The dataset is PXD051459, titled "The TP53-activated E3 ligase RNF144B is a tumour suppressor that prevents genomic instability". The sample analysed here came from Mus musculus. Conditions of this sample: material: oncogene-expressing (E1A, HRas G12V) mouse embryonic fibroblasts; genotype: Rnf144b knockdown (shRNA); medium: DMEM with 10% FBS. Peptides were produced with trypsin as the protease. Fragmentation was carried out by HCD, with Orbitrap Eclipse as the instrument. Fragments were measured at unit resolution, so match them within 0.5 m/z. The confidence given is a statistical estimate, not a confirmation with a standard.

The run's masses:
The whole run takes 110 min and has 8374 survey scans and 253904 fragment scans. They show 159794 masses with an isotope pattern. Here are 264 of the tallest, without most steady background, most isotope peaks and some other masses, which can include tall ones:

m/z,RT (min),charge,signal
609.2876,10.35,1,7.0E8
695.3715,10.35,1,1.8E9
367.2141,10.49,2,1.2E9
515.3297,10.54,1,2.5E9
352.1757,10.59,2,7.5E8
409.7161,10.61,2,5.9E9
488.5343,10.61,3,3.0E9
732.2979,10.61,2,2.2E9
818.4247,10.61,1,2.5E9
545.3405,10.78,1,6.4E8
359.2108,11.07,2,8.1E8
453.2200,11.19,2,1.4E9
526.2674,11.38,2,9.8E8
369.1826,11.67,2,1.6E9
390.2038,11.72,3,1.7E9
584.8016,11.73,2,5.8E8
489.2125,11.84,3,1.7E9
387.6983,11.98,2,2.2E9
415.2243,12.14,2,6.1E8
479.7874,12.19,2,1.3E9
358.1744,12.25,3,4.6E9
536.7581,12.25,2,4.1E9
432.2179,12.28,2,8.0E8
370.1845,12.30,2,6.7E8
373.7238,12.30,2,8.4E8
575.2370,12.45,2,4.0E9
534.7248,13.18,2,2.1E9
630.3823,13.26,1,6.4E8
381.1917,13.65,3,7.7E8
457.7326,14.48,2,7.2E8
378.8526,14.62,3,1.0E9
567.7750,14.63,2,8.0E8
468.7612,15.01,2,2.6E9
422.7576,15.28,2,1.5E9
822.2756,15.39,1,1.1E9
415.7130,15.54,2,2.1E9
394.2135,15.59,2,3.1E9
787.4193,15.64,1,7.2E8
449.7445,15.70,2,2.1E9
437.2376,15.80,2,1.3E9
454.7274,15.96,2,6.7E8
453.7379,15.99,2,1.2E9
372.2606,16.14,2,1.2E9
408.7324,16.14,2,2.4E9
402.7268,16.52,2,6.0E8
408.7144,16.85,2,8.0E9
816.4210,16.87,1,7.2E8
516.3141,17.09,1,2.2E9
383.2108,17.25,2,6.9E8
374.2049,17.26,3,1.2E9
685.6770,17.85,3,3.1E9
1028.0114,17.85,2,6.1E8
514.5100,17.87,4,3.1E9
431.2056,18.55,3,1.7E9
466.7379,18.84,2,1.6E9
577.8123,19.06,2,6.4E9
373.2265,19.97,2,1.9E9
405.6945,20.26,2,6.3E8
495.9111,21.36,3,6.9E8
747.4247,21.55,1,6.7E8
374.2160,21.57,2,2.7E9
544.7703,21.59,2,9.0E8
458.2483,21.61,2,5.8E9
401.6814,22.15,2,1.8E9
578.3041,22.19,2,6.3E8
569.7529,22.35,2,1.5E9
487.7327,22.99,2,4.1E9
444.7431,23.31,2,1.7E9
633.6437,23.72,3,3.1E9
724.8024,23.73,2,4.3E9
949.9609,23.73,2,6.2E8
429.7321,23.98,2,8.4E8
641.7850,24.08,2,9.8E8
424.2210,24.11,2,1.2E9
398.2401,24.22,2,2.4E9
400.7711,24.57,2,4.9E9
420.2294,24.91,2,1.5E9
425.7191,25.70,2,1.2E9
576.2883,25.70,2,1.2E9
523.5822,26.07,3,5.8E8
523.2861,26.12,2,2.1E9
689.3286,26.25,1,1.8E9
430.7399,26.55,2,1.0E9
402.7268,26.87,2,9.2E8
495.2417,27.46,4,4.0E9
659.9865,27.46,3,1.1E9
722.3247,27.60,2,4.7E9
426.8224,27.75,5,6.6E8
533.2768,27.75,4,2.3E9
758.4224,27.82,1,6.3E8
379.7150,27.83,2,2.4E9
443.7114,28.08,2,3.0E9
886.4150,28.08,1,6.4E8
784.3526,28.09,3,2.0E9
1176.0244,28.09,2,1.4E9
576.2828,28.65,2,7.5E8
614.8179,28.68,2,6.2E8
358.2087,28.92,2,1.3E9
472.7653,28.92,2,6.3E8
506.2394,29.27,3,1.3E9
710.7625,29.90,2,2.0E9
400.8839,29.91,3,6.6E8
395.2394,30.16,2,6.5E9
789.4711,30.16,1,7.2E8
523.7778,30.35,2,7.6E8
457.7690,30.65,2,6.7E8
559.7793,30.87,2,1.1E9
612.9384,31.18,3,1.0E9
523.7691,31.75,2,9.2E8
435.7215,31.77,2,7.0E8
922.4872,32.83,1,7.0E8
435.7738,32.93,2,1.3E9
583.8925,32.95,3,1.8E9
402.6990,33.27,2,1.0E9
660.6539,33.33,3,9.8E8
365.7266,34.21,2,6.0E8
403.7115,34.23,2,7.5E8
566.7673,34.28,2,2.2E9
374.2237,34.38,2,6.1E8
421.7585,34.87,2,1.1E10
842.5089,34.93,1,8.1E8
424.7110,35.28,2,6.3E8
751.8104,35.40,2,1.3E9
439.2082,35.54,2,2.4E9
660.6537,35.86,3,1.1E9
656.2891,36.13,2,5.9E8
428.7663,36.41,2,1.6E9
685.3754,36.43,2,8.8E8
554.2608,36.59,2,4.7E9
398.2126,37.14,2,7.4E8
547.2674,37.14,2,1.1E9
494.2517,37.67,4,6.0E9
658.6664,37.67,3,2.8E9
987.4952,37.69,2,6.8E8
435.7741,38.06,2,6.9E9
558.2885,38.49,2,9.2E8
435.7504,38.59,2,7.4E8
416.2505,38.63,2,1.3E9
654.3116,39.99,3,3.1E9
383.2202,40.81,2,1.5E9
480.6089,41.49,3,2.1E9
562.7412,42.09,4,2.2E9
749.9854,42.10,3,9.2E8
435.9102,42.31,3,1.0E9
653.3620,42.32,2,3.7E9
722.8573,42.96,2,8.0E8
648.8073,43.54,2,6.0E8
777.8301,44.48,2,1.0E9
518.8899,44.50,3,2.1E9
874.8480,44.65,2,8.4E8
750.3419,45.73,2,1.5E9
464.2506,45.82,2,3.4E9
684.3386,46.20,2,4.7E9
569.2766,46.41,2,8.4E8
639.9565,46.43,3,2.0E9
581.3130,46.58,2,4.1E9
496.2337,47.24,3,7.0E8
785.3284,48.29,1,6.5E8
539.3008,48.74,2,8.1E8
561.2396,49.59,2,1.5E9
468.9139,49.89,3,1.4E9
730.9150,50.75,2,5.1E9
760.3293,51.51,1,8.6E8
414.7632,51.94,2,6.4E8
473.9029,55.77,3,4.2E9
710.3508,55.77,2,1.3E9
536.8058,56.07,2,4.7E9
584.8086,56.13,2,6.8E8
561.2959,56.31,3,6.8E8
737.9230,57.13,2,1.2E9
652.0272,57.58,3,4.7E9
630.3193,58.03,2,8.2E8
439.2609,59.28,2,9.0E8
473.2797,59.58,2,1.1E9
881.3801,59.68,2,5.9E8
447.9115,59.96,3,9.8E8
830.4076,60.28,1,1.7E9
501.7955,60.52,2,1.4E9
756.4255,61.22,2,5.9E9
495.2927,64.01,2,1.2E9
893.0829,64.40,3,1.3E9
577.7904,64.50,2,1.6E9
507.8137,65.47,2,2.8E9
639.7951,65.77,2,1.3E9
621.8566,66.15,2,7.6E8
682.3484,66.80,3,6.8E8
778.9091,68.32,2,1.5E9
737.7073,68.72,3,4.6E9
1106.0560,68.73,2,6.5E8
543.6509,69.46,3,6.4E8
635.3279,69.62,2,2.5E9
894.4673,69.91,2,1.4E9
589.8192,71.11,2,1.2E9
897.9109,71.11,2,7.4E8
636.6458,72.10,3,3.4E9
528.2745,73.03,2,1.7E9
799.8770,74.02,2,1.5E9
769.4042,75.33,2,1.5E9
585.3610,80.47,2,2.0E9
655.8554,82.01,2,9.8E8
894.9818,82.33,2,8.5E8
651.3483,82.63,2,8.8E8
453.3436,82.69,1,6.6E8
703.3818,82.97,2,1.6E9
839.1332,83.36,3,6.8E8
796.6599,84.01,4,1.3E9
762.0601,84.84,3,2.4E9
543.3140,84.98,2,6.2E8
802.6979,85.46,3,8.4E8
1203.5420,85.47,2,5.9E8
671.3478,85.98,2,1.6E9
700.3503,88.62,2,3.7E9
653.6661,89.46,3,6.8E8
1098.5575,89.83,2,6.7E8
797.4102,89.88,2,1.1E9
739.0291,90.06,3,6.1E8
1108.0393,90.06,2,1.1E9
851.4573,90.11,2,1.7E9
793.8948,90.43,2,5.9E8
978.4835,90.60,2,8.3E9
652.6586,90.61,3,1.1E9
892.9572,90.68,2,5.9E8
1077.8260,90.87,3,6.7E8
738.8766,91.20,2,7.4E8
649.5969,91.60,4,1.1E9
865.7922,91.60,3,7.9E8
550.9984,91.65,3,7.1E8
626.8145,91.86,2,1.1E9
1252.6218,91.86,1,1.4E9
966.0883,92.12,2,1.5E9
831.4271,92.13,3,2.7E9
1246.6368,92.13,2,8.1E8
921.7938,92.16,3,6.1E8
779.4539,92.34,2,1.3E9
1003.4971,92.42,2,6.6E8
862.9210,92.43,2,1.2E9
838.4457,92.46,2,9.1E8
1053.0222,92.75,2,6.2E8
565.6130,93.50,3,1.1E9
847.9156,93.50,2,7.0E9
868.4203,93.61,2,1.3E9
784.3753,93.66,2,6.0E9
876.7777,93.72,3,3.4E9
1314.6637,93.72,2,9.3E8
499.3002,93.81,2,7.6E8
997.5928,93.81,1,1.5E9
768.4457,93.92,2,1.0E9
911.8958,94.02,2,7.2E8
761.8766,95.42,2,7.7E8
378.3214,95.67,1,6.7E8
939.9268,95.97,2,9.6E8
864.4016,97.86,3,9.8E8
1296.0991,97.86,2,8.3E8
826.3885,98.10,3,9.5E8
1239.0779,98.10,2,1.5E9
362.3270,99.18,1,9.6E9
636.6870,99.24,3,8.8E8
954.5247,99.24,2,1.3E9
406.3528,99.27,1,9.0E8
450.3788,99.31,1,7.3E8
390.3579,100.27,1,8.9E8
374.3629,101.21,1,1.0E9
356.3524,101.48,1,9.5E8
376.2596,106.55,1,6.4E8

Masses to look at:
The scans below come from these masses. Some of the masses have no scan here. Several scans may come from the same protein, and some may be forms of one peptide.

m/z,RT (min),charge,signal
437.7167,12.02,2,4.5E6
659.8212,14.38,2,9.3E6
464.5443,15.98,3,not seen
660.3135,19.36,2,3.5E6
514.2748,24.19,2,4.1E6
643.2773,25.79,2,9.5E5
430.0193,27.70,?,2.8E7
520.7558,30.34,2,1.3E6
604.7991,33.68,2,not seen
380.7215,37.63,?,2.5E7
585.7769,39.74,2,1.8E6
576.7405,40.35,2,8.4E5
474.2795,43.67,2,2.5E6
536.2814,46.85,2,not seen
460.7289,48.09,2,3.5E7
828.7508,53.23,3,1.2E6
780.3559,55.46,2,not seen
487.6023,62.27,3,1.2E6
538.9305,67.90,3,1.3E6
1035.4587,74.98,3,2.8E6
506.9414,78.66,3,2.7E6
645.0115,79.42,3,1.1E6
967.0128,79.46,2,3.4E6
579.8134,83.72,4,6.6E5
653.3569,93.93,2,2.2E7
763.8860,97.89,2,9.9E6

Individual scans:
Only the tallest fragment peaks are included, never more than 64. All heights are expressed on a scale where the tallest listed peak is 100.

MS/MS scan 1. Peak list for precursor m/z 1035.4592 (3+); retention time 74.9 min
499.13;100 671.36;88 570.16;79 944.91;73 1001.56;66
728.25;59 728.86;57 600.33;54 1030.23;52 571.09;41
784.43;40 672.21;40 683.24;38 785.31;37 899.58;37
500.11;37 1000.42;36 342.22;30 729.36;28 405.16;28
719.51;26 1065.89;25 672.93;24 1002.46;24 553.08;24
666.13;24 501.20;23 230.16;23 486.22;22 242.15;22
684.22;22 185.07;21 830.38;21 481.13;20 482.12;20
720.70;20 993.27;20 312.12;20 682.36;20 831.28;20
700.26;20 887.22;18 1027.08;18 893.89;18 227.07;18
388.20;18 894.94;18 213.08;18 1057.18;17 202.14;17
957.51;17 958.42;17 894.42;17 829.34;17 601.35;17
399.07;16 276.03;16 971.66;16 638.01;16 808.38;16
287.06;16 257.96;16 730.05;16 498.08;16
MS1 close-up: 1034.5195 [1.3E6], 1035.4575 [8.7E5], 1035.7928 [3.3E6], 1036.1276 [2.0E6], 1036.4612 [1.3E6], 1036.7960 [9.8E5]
Matched peaks:
  312.12 y2 +HR
  486.22 y4 +SS
  600.33 y5 +N
  671.36 y6 +A
  784.43 y7 +L
  899.58 y8 +D
  1000.42 y9 +T
  808.38 y14++
  893.89 y17++ +GGG
  230.16 b2 +QT
  287.06 b3 +G
  700.26 b7
  213.08 b2-NH3
  682.36 b7-H2O
  830.38 b8-NH3
  957.51 b9-H2O
  202.14 a2
  601.35 y5 M+1
  672.21 y6 M+1
Rank 1: QTGNDALFQELTGGGC(cam)PEDNTDLANSSHR (almost certain, 99%)
From: Interferon-induced helicase C domain-containing protein 1 (Ifih1, Q8R5F7)

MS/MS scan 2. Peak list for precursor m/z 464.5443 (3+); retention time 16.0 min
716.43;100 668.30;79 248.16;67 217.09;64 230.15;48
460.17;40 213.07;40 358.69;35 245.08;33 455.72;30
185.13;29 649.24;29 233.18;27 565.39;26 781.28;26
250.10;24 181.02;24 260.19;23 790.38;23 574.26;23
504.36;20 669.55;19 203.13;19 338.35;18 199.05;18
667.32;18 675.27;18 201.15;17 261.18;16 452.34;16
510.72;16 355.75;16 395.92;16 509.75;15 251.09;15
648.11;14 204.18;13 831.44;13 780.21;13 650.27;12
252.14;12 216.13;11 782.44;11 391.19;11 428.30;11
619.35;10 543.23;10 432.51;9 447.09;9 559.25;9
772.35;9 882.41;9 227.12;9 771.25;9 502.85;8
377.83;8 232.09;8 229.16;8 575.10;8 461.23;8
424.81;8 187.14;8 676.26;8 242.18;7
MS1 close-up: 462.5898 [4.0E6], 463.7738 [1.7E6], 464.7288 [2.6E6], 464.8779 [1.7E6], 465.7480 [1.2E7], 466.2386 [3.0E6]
Matched peaks:
  248.16 y2 +TK
  460.17 y4 +PD
  675.27 y6 +SK
  338.35 y6++
  790.38 y7 +D
  395.92 y7++
  452.34 y8++ +L
  509.75 y9++ +D
  245.08 b2 +DE
  227.12 b2-H2O
  217.09 a2
  574.26 y10++ or a5
  461.23 y4 M+1
  676.26 y6 M+1
Rank 1: DEEDLDSKPDTK (almost certain, 99%)
From: Midasin (Mdn1, A2ANY6)

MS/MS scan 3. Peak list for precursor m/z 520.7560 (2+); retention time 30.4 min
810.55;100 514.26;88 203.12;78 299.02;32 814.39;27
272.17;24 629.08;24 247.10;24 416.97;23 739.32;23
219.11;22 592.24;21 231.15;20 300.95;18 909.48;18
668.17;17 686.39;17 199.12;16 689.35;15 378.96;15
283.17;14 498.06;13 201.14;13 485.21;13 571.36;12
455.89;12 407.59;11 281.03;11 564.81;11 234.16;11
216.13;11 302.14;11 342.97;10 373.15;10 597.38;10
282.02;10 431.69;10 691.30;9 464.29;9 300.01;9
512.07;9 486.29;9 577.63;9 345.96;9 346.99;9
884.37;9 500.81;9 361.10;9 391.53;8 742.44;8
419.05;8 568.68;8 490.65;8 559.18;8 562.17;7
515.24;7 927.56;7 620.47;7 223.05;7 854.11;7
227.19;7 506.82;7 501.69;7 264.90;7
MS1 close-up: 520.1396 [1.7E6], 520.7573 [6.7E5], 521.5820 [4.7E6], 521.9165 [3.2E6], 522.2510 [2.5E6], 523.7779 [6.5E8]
Matched peaks:
  231.15 y2 +DP
  909.48 y9
  203.12 b2 +MA
  514.26 b5 +VDP
  810.55 b8 +PKA
  302.14 y3 or b3
  739.32 y7 or b7
  515.24 b5 M+1
Rank 1: MAVDPPKADP (highly likely, 90%)
From: Amino acid transporter (Slc1a5, Q5U647)

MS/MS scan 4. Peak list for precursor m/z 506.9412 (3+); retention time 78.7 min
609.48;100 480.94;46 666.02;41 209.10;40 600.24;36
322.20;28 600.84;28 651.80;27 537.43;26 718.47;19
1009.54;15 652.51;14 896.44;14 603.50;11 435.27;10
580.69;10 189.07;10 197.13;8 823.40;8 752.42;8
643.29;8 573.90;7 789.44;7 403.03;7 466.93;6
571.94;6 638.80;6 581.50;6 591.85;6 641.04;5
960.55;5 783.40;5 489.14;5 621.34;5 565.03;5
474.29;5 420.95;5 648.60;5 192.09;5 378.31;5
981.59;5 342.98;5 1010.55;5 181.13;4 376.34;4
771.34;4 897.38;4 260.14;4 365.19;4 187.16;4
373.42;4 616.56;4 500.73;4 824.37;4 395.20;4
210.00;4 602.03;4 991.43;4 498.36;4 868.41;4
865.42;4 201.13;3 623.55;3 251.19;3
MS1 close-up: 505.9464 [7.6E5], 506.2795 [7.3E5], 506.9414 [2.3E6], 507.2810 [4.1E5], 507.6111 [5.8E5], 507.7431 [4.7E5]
Matched peaks:
  189.07 y2 +VA
  209.10 b2 +AH
  322.20 b3 +L
  435.27 b4 +L
  621.34 b6 +AD
  752.42 b7 +M
  823.40 b8 +A
  960.55 b9 +H
  480.94 b9++
  537.43 b10++ +I
  580.69 b11++ +S
  609.48 b12++ +G
  666.02 b13++ +L
  600.24 b12-H2O++
  181.13 a2
  824.37 b8 M+1
Rank 1: AHLLADMAHISGLVA (almost certain, 99%)
From: Serine hydroxymethyltransferase, mitochondrial (Shmt2, Q9CZN7)

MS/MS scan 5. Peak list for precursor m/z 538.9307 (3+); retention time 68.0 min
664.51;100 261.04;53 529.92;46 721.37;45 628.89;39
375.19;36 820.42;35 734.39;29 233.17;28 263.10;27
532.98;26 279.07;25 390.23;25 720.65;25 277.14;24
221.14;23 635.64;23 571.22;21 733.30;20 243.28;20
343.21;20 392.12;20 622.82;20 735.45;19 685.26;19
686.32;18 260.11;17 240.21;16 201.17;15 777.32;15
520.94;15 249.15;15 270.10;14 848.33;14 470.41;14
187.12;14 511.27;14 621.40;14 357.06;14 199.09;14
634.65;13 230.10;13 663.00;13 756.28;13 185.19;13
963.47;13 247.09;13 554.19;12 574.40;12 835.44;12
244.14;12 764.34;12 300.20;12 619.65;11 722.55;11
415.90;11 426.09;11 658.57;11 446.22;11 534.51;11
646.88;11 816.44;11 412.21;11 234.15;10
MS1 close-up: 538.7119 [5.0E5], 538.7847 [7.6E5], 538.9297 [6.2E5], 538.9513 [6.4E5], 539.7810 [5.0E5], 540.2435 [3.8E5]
Matched peaks:
  261.04 y2 +NK
  375.19 y3 +N
  721.37 y7
  446.22 b8++
  243.28 b3 or y2-H2O
  619.65 b12++ or y11++
  733.30 b14++ or y14-H2O++
  722.55 y7 M+1
Rank 1: QGGMFLTRAMSGNNK picked at isotope +3 (about even, 55%) / something unlisted (about even, 45%)
From: Heat shock 70 kDa protein 13 (Hspa13, Q8BM72), if the peptide is right

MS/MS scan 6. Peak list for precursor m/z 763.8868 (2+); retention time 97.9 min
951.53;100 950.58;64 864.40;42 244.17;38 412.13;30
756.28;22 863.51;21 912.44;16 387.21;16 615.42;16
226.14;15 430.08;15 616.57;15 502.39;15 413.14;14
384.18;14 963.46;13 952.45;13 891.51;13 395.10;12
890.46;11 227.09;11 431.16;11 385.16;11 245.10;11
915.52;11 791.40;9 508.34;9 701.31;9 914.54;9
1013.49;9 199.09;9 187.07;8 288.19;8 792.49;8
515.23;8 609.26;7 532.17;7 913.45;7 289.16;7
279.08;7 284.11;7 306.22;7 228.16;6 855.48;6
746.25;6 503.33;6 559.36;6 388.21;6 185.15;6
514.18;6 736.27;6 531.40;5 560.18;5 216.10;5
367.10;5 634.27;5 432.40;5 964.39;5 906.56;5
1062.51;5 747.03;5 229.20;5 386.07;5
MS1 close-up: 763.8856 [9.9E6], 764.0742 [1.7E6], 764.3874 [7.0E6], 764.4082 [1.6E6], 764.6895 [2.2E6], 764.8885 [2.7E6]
Matched peaks:
  288.19 y2 +LR
  387.21 y3 +V
  502.39 y4 +D
  615.42 y5 +L
  863.51 y7 +TF
  950.58 y8 +S
  244.17 b2 +EN
  430.08 b3 +W
  912.44 b7
  226.14 b2-H2O
  412.13 b3-H2O
  559.36 b4-H2O
  216.10 a2
  388.21 y3 M+1
  503.33 y4 M+1
  913.45 b7 M+1
Rank 1: ENWFSTFLDVLR (almost certain, 99%)
From: Interferon-induced helicase C domain-containing protein 1 (Ifih1, Q8R5F7)

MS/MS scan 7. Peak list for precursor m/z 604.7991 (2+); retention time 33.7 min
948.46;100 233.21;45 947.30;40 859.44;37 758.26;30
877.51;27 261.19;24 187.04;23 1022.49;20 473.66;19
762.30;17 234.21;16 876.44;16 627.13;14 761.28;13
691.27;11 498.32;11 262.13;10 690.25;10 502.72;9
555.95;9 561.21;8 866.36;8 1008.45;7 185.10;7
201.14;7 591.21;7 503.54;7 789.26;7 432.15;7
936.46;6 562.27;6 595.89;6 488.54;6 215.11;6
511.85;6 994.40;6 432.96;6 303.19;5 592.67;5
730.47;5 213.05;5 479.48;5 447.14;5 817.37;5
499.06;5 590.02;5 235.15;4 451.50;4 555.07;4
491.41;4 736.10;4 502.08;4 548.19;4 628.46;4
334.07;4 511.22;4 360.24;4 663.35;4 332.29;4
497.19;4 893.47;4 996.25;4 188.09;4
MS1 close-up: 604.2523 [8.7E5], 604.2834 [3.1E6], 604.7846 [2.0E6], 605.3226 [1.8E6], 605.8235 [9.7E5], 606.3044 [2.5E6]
Matched peaks:
  262.13 y2 +SR
  762.30 y7
  447.14 b4
  876.44 b8
  947.30 b9 +A
  561.21 y5 or b5
Rank 1: TPTFNSVEASR (about even, 50%) / something unlisted (about even, 50%)
From: Tudor domain-containing protein 5 (Tdrd5, Q5VCS6), if the peptide is right

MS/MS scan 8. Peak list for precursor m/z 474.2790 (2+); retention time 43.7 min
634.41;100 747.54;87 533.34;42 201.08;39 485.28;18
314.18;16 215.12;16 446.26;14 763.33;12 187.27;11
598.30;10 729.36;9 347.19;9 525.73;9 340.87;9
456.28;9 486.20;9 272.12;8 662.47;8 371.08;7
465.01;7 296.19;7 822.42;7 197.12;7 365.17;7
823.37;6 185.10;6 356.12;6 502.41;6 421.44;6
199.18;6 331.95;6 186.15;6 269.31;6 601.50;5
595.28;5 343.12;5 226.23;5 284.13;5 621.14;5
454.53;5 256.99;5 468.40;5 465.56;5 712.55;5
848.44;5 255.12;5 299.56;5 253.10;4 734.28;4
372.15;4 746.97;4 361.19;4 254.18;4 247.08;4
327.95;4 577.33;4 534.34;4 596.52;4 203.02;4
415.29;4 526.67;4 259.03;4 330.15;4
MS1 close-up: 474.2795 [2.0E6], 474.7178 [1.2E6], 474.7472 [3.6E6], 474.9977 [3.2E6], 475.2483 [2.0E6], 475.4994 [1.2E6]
Matched peaks:
  347.19 y3 +ATR
  446.26 y4 +V
  533.34 y5 +S
  634.41 y6 +T
  747.54 y7 +L
  201.08 b2 +SL
  314.18 b3 +L
  415.29 b4 +T
  502.41 b5 +S
  330.15 y3-NH3
  729.36 y7-H2O
  296.19 b3-H2O
  534.34 y5 M+1
Rank 1: SLLTSVATR (almost certain, 99%)
From: Isoleucine--tRNA ligase, mitochondrial (Iars2, Q8BIJ6)

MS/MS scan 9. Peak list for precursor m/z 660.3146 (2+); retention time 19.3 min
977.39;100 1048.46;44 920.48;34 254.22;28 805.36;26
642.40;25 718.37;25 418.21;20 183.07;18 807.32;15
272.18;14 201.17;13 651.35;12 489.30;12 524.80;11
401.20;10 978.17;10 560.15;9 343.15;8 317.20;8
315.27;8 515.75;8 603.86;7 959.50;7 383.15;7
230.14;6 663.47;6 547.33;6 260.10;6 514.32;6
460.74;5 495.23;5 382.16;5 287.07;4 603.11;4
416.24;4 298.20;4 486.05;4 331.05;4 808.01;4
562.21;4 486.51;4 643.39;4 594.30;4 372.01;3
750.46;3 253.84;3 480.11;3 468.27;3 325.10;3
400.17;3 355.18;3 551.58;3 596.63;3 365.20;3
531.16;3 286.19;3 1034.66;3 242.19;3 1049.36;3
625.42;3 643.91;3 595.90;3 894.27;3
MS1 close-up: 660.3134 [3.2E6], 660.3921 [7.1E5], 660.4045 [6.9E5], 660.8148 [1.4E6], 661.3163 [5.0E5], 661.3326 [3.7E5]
Matched peaks:
  418.21 y4
  547.33 y5 +E
  718.37 y7 +GN
  805.36 y8 +S
  920.48 y9 +N(deam)
  460.74 y9++
  977.39 y10 +G
  489.30 y10++
  1048.46 y11 +A
  524.80 y11++
  560.15 y12++ +A
  603.86 y13++ +S
  201.17 b2 +IS
  272.18 b3 +A
  343.15 b4 +A
  401.20 y4-NH3
  959.50 y10-H2O
  183.07 b2-H2O
  254.22 b3-H2O
  325.10 b4-H2O
  382.16 b5-H2O
  315.27 a4
  651.35 precursor-H2O++
  1049.36 y11 M+1
Rank 1: ISAAGN(deam)SGNESGVR (almost certain, 98%)
From: Interferon-induced helicase C domain-containing protein 1 (Ifih1, Q8R5F7)

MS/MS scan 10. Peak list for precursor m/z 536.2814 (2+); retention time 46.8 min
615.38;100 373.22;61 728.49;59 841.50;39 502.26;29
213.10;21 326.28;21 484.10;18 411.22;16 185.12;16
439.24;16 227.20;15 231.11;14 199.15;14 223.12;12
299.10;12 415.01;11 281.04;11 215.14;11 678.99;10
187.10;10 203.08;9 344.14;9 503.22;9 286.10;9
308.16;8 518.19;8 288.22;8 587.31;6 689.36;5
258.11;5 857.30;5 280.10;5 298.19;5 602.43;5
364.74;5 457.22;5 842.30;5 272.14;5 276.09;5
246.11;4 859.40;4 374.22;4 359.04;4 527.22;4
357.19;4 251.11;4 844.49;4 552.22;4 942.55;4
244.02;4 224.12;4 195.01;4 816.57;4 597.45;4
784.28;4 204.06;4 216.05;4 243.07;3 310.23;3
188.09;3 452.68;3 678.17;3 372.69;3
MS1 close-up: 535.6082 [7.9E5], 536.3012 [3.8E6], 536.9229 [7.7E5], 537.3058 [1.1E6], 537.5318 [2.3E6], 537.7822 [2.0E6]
Matched peaks:
  231.11 y2 +VL
  344.14 y3 +L
  615.38 y6 +EAA
  199.15 b2 +TP
  457.22 b4 +EE
  728.49 b7 +EAA
  841.50 b8 +L
  213.10 y2-H2O
  326.28 y3-H2O
  597.45 y6-H2O
  310.23 b3-H2O
  439.24 b4-H2O
  842.30 b8 M+1
Rank 1: TPEEEAALVL (more likely than not, 65%) / something unlisted (less likely, 35%)
From: Small integral membrane protein 40, pseudogene (Smim40-ps, A0A2I3BR68), if the peptide is right

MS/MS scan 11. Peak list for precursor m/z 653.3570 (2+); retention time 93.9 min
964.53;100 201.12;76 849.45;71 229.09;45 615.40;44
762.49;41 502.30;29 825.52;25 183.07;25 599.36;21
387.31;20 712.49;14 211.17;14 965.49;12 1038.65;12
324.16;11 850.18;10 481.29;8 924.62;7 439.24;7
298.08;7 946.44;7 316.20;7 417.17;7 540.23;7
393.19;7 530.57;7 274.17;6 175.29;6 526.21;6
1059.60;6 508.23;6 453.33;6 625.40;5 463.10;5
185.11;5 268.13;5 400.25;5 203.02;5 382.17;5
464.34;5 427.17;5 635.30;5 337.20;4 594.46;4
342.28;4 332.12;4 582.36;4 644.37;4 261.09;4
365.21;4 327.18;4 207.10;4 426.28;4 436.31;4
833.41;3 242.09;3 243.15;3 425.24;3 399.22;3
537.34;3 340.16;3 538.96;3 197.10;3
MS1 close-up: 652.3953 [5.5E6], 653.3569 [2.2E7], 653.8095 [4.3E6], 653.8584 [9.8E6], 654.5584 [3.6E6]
Matched peaks:
  274.17 y2 +VR
  387.31 y3 +L
  502.30 y4 +D
  615.40 y5 +L
  762.49 y6 +F
  849.45 y7 +S
  425.24 y7++
  964.53 y8 +D
  229.09 b2 +EV
  342.28 b3 +L
  946.44 y8-H2O
  1059.60 y9-H2O
  211.17 b2-H2O
  324.16 b3-H2O
  439.24 b4-H2O
  526.21 b5-H2O
  201.12 a2
  644.37 precursor-H2O++
  965.49 y8 M+1
Rank 1: EVLDSFLDLVR (almost certain, 99%)
From: Amino acid transporter (Slc1a5, Q5U647)

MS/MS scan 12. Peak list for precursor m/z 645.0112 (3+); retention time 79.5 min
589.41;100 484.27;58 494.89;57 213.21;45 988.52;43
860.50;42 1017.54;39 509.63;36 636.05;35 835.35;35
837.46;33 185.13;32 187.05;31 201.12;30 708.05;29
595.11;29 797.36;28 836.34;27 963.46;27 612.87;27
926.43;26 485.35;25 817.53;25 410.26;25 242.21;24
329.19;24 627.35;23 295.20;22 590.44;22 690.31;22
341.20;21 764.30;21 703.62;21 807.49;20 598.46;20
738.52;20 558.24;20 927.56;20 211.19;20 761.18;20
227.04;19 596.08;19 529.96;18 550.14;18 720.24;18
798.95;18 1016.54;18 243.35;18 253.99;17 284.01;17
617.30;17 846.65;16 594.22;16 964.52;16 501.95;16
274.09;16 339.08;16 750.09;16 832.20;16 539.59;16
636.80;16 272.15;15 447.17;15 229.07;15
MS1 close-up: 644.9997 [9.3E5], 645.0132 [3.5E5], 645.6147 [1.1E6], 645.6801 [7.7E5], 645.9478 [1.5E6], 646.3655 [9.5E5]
Matched peaks:
  589.41 y5
  295.20 y5++
  690.31 y6 +T
  837.46 y7 +F
  550.14 y10++ +SSS
  598.46 y11++ +P
  329.19 b4
  738.52 b9
  835.35 b10 +P
  750.09 b17++
  590.44 y5 M+1
Rank 1: AVGTPVAAAPSSSFTPGFLR (highly likely, 90%)
From: mRNA decay activator protein ZFP36L2 (Zfp36l2, P23949)

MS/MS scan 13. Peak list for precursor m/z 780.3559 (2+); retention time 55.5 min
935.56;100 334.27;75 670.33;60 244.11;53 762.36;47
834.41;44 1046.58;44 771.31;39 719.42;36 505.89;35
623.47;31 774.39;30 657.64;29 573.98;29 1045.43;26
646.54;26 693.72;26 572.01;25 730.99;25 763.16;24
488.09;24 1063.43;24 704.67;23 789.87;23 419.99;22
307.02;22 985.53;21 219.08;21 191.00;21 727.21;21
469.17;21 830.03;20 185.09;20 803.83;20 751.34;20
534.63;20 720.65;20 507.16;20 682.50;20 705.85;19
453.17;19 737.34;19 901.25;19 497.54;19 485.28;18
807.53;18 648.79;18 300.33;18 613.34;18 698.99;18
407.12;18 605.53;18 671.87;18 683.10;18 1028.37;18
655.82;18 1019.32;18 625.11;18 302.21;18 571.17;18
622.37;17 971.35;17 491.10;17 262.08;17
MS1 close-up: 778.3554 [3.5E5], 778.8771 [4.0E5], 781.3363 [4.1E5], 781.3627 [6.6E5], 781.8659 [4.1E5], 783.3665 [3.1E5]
Matched peaks:
  307.02 y2 +C(cam)K
  719.42 y6
  834.41 y7 +N(deam)
  935.56 y8 +T
  1063.43 y9 +Q
  219.08 b2 +FA
  334.27 b3 +D
  625.11 b5 +YQ
  191.00 a2
  469.17 a4
  771.31 precursor-H2O++
Rank 1: FADYQTN(deam)GEIIC(cam)K (almost certain, 98%)
From: Interferon-induced helicase C domain-containing protein 1 (Ifih1, Q8R5F7)

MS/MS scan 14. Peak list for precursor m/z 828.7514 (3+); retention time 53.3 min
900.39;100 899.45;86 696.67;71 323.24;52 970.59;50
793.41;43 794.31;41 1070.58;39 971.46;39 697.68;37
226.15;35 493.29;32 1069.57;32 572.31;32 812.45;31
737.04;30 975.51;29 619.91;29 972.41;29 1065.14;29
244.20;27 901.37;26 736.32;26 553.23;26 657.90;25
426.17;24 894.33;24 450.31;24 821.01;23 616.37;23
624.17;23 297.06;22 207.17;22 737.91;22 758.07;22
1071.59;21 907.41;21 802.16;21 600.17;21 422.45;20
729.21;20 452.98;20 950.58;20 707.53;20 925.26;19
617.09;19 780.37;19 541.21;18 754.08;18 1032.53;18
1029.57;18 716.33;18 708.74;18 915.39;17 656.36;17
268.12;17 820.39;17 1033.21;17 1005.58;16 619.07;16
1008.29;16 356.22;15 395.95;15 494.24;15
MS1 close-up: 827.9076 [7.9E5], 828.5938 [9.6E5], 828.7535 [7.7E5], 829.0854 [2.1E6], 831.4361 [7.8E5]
Matched peaks:
  244.20 y2 +PK
  616.37 y6
  899.45 y9 +PSV
  450.31 y9++
  1069.57 y11 +VA
  696.67 y15++
  780.37 y17++ +PA
  553.23 b6
  758.07 b17++
  793.41 b18++ +A
  226.15 y2-H2O
  426.17 y4-H2O
  736.32 b8-NH3
  907.41 b10-H2O
  624.17 b7 or b14++
  970.59 y10 or b22++
Rank 1: QGAAPQAEN(deam)GPAPGPAVAPSVATEAPK (highly likely, 85%) / something unlisted (less likely, 15%)
From: Spliceosome associated factor 3, U4/U6 recycling protein (Sart3, Q9JLI8)

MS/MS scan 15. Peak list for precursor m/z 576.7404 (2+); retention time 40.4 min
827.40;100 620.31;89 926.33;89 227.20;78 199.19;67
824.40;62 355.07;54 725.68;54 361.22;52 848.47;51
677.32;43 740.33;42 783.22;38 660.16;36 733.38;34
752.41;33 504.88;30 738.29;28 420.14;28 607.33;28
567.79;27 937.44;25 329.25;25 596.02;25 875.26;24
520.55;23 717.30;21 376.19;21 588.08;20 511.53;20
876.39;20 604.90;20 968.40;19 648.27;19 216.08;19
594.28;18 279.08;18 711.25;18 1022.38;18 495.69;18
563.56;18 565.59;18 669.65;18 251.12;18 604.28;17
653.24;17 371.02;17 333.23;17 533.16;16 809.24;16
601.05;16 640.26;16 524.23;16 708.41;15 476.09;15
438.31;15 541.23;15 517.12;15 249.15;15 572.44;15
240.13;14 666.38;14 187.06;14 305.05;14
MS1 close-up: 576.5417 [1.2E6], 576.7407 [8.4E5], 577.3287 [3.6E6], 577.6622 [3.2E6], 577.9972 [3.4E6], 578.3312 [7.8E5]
Matched peaks:
  361.22 y2 +WR
  620.31 y5 +GSD
  733.38 y6 +L
  848.47 y7 +D
  504.88 y8++ +C(cam)
  305.05 b3 +SGC(cam)
  420.14 b4 +D
  677.32 b7 +LGS
  533.16 b5 or y9++
  567.79 precursor-H2O++
Rank 1: SGC(cam)DLGSDWR (almost certain, 99%)
From: H-2 class I histocompatibility antigen, D-B alpha chain (H2-D1, P01899)

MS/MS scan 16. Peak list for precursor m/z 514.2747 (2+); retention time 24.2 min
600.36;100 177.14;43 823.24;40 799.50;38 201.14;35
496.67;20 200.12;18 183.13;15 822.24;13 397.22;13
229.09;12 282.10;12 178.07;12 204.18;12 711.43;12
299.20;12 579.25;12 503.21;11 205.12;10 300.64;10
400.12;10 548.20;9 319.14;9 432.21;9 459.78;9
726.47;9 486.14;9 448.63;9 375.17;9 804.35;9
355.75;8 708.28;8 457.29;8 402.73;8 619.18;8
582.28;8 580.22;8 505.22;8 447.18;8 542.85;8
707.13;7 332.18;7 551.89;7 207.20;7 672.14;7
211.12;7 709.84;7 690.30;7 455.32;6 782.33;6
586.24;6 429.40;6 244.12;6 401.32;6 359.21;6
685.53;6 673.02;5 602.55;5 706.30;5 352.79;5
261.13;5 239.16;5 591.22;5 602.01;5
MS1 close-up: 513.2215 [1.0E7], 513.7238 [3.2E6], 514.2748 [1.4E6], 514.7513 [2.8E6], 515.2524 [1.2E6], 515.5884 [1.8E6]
Matched peaks:
  204.18 y2 +GK
  319.14 y3 +D
  432.21 y4 +L
  503.21 y5 +A
  600.36 y6 +P
  300.64 y6++
  799.50 y8 +AQ
  229.09 b2 +EV
  582.28 y6-H2O
  782.33 y8-NH3
  211.12 b2-H2O
  282.10 b3-H2O
  579.25 b6-NH3
  201.14 a2
  505.22 precursor-H2O++
Rank 1: EVAQPALDGK (almost certain, 99%)
From: Interferon-induced helicase C domain-containing protein 1 (Ifih1, Q8R5F7)

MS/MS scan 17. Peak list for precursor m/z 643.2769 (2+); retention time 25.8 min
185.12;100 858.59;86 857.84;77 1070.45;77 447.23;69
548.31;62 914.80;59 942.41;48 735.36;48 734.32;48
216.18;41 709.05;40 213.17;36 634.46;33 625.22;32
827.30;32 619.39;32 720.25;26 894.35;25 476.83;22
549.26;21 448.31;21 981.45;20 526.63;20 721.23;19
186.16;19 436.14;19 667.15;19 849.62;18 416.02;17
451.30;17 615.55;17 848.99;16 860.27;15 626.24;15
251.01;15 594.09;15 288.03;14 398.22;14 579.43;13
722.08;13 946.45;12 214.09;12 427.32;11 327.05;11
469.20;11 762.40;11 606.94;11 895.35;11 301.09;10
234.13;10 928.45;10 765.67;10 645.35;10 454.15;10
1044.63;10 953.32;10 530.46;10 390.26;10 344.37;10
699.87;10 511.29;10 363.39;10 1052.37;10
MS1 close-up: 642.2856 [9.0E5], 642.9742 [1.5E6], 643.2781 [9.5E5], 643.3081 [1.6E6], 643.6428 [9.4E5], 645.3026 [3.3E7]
Matched peaks:
  288.03 y2 +LR
  451.30 y3 +Y
  667.15 y5 +SE
  827.30 y6 +C(cam)
  942.41 y7 +D
  1070.45 y8 +Q
  216.18 b2 +SQ
  344.37 b3 +Q
  619.39 b5 +DC(cam)
  327.05 b3-NH3
  634.46 precursor-H2O++
Rank 1: SQQDC(cam)SEYLR (almost certain, 99%)
From: Ubiquitin carboxyl-terminal hydrolase 38 (Usp38, Q8BW70)

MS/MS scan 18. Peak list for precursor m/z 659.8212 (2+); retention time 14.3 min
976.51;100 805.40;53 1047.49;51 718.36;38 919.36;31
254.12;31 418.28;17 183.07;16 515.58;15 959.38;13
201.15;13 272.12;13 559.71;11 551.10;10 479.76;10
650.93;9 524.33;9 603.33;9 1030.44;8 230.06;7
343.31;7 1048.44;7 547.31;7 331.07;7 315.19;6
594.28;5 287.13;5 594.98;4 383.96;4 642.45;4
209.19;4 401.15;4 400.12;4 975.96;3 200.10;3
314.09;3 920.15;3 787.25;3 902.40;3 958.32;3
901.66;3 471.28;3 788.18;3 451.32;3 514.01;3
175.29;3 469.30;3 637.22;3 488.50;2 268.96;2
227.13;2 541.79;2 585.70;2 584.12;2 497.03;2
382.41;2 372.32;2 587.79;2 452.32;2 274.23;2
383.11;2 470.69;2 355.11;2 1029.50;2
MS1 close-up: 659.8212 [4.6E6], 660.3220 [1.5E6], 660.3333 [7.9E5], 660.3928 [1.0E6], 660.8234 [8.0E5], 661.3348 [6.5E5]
Compared with scan 9, this peptide measures about 0.99 Da lighter. Shared peaks include scan 9's b3, b4, y4, y5, y7, y8, y11++ and y12++.
Matched peaks:
  274.23 y2 +VR
  418.28 y4 +SG
  547.31 y5 +E
  718.36 y7 +GN
  805.40 y8 +S
  919.36 y9 +N
  976.51 y10 +G
  1047.49 y11 +A
  524.33 y11++
  559.71 y12++ +A
  603.33 y13++ +S
  201.15 b2 +IS
  272.12 b3 +A
  343.31 b4 +A
  401.15 y4-NH3
  902.40 y9-NH3
  959.38 y10-NH3
  479.76 y10-H2O++
  1029.50 y11-H2O
  1030.44 y11-NH3
  183.07 b2-H2O
  254.12 b3-H2O
  315.19 a4
  650.93 precursor-H2O++
  1048.44 y11 M+1
Rank 1: ISAAGNSGNESGVR (almost certain, 99%)
From: Interferon-induced helicase C domain-containing protein 1 (Ifih1, Q8R5F7)

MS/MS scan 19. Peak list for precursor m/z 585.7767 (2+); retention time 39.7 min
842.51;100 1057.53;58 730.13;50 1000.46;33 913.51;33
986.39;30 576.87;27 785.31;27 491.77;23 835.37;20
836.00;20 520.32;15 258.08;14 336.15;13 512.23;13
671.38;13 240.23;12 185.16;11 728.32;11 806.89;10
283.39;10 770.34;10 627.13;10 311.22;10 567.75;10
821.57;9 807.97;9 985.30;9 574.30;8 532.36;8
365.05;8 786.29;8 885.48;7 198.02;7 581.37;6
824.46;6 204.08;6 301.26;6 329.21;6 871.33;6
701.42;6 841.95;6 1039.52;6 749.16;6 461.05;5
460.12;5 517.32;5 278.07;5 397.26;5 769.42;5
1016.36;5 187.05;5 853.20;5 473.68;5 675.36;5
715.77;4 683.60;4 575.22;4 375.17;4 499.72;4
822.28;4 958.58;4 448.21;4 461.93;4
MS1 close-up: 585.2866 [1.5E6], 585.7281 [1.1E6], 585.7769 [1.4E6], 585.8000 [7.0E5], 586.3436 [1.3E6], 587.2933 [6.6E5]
Matched peaks:
  278.07 y2 +MK
  512.23 y4 +FS
  627.13 y5 +D
  728.32 y6 +T
  785.31 y7 +G
  842.51 y8 +G
  913.51 y9 +A
  1000.46 y10 +S
  1057.53 y11 +G
  258.08 b3 +LGS
  329.21 b4 +A
  824.46 y8-H2O
  491.77 y10-H2O++
  1039.52 y11-H2O
  520.32 y11-H2O++
  240.23 b3-H2O
  311.22 b4-H2O
  301.26 a4
  576.87 precursor-H2O++
  786.29 y7 M+1
Rank 1: LGSAGGTDFSMK (almost certain, 99%)
From: Protein unc-45 homolog A (Unc45a, Q99KD5)

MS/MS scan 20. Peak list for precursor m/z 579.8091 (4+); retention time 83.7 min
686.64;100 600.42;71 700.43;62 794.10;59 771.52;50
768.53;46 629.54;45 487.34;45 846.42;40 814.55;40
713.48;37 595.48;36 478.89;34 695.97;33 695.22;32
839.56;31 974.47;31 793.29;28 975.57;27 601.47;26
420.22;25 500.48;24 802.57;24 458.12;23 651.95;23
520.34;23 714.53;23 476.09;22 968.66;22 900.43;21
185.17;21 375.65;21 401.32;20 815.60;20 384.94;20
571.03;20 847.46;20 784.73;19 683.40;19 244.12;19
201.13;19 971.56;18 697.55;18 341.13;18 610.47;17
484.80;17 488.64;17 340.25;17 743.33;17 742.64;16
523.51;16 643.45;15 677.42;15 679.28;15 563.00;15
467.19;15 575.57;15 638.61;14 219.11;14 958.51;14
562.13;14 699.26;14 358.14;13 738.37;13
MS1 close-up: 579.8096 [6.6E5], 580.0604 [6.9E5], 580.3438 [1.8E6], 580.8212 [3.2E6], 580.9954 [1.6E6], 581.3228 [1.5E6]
Matched peaks:
  487.34 y4
  600.42 y5 +L
  713.48 y6 +L
  814.55 y7 +T
  244.12 b2 +DQ
  595.48 b10++
  651.95 b11++ +L
  695.22 b12++ +S
  802.57 b14++ +LT
  686.64 b18+++ or b12-H2O++
  575.57 precursor-H2O++++
  601.47 y5 M+1
  815.60 y7 M+1
Rank 1: DQQGPHTHQC(cam)LSLTLLNLLK (almost certain, 99%)
From: Ubiquitin carboxyl-terminal hydrolase 30 (Usp30, Q3UN04)

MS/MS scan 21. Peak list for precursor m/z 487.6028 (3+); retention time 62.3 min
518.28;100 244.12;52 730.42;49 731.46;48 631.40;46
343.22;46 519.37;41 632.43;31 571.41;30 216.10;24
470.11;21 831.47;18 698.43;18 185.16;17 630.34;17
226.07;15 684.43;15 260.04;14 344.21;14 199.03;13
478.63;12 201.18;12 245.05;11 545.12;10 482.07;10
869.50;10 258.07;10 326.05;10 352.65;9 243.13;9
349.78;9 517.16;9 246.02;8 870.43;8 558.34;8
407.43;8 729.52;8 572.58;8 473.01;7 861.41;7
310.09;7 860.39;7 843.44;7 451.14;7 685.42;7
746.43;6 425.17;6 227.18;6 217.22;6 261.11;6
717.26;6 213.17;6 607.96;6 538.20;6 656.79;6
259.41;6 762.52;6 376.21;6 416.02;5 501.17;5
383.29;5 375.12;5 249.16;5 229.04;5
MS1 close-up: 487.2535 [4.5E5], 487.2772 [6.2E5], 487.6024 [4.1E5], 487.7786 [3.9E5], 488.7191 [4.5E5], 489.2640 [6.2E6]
Matched peaks:
  383.29 y3 +HVK
  571.41 y5 +TS
  684.43 y6 +L
  831.47 y7 +F
  473.01 y8++ +I
  545.12 y10++ +SG
  260.04 b2 +MQ
  517.16 b5 +ISG
  630.34 b6 +I
  243.13 b2-NH3
  572.58 y5 M+1
  685.42 y6 M+1
Rank 1: MQISGIFLTSHVK (almost certain, 99%)
From: Sulfhydryl oxidase 2 (Qsox2, Q3TMX7)

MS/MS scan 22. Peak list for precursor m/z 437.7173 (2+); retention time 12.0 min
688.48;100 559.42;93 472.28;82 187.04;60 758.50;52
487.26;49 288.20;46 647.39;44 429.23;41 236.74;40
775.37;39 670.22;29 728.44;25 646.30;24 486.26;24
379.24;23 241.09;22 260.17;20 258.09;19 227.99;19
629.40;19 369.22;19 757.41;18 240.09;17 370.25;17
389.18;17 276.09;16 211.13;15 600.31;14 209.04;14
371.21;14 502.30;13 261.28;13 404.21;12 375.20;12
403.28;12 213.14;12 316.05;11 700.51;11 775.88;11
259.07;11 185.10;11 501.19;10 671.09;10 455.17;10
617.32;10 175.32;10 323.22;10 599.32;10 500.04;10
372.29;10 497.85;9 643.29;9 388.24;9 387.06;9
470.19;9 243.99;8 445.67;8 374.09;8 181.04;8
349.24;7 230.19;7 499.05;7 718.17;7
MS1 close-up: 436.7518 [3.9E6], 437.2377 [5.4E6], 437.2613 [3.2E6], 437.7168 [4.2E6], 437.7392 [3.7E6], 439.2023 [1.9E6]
Matched peaks:
  175.32 y1 +R
  276.09 y2 +T
  375.20 y3 +V
  472.28 y4 +P
  236.74 y4++
  559.42 y5 +S
  688.48 y6 +E
  187.04 b2 +GE
  316.05 b3 +E
  403.28 b4 +S
  599.32 b6 +PV
  700.51 b7 +T
  288.20 a3
Rank 1: GEESPVTR (almost certain, 99%)
From: Protein unc-45 homolog A (Unc45a, Q99KD5)

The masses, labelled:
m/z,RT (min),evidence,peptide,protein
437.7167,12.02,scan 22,GEESPVTR,Unc45a
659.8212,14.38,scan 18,ISAAGNSGNESGVR,Ifih1
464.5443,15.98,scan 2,DEEDLDSKPDTK,Mdn1
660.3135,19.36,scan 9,ISAAGN(deam)SGNESGVR,Ifih1
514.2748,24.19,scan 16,EVAQPALDGK,Ifih1
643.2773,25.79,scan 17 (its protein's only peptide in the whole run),SQQDC(cam)SEYLR,Usp38 (rests on one peptide)
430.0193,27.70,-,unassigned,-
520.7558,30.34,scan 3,MAVDPPKADP,Slc1a5
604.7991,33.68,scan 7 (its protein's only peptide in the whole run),TPTFNSVEASR (only a guess),"Tdrd5, if the peptide is right (rests on one peptide)"
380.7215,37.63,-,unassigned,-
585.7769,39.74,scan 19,LGSAGGTDFSMK,Unc45a
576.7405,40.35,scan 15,SGC(cam)DLGSDWR,H2-D1
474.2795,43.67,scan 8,SLLTSVATR,Iars2
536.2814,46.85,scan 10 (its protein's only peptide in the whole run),TPEEEAALVL (uncertain),"Smim40-ps, if the peptide is right (rests on one peptide)"
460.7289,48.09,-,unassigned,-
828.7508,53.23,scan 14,QGAAPQAEN(deam)GPAPGPAVAPSVATEAPK,Sart3
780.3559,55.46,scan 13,FADYQTN(deam)GEIIC(cam)K,Ifih1
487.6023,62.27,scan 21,MQISGIFLTSHVK,Qsox2
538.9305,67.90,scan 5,QGGMFLTRAMSGNNK picked at isotope +3 (uncertain),"Hspa13, if the peptide is right"
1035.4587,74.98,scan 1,QTGNDALFQELTGGGC(cam)PEDNTDLANSSHR,Ifih1
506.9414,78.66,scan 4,AHLLADMAHISGLVA,Shmt2
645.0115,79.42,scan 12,AVGTPVAAAPSSSFTPGFLR,Zfp36l2
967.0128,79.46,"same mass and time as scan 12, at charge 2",AVGTPVAAAPSSSFTPGFLR,Zfp36l2
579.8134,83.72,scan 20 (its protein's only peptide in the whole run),DQQGPHTHQC(cam)LSLTLLNLLK,Usp30 (rests on one peptide)
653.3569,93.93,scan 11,EVLDSFLDLVR,Slc1a5
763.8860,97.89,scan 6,ENWFSTFLDVLR,Ifih1

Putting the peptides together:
- Scans 1, 6, 9, 13, 16 and 18: 5 peptides of Interferon-induced helicase C domain-containing protein 1 (Ifih1, Q8R5F7). These scans cover residues 152-165, 175-215, 315-324 and 951-963 of its 1025 residues.
- Scans 3 and 11: 2 peptides of Amino acid transporter (Slc1a5, Q5U647). These scans cover residues 1-10 and 182-192 of its 556 residues.
- Scans 19 and 22: 2 peptides of Protein unc-45 homolog A (Unc45a, Q99KD5). These scans cover residues 505-516 and 915-922 of its 944 residues.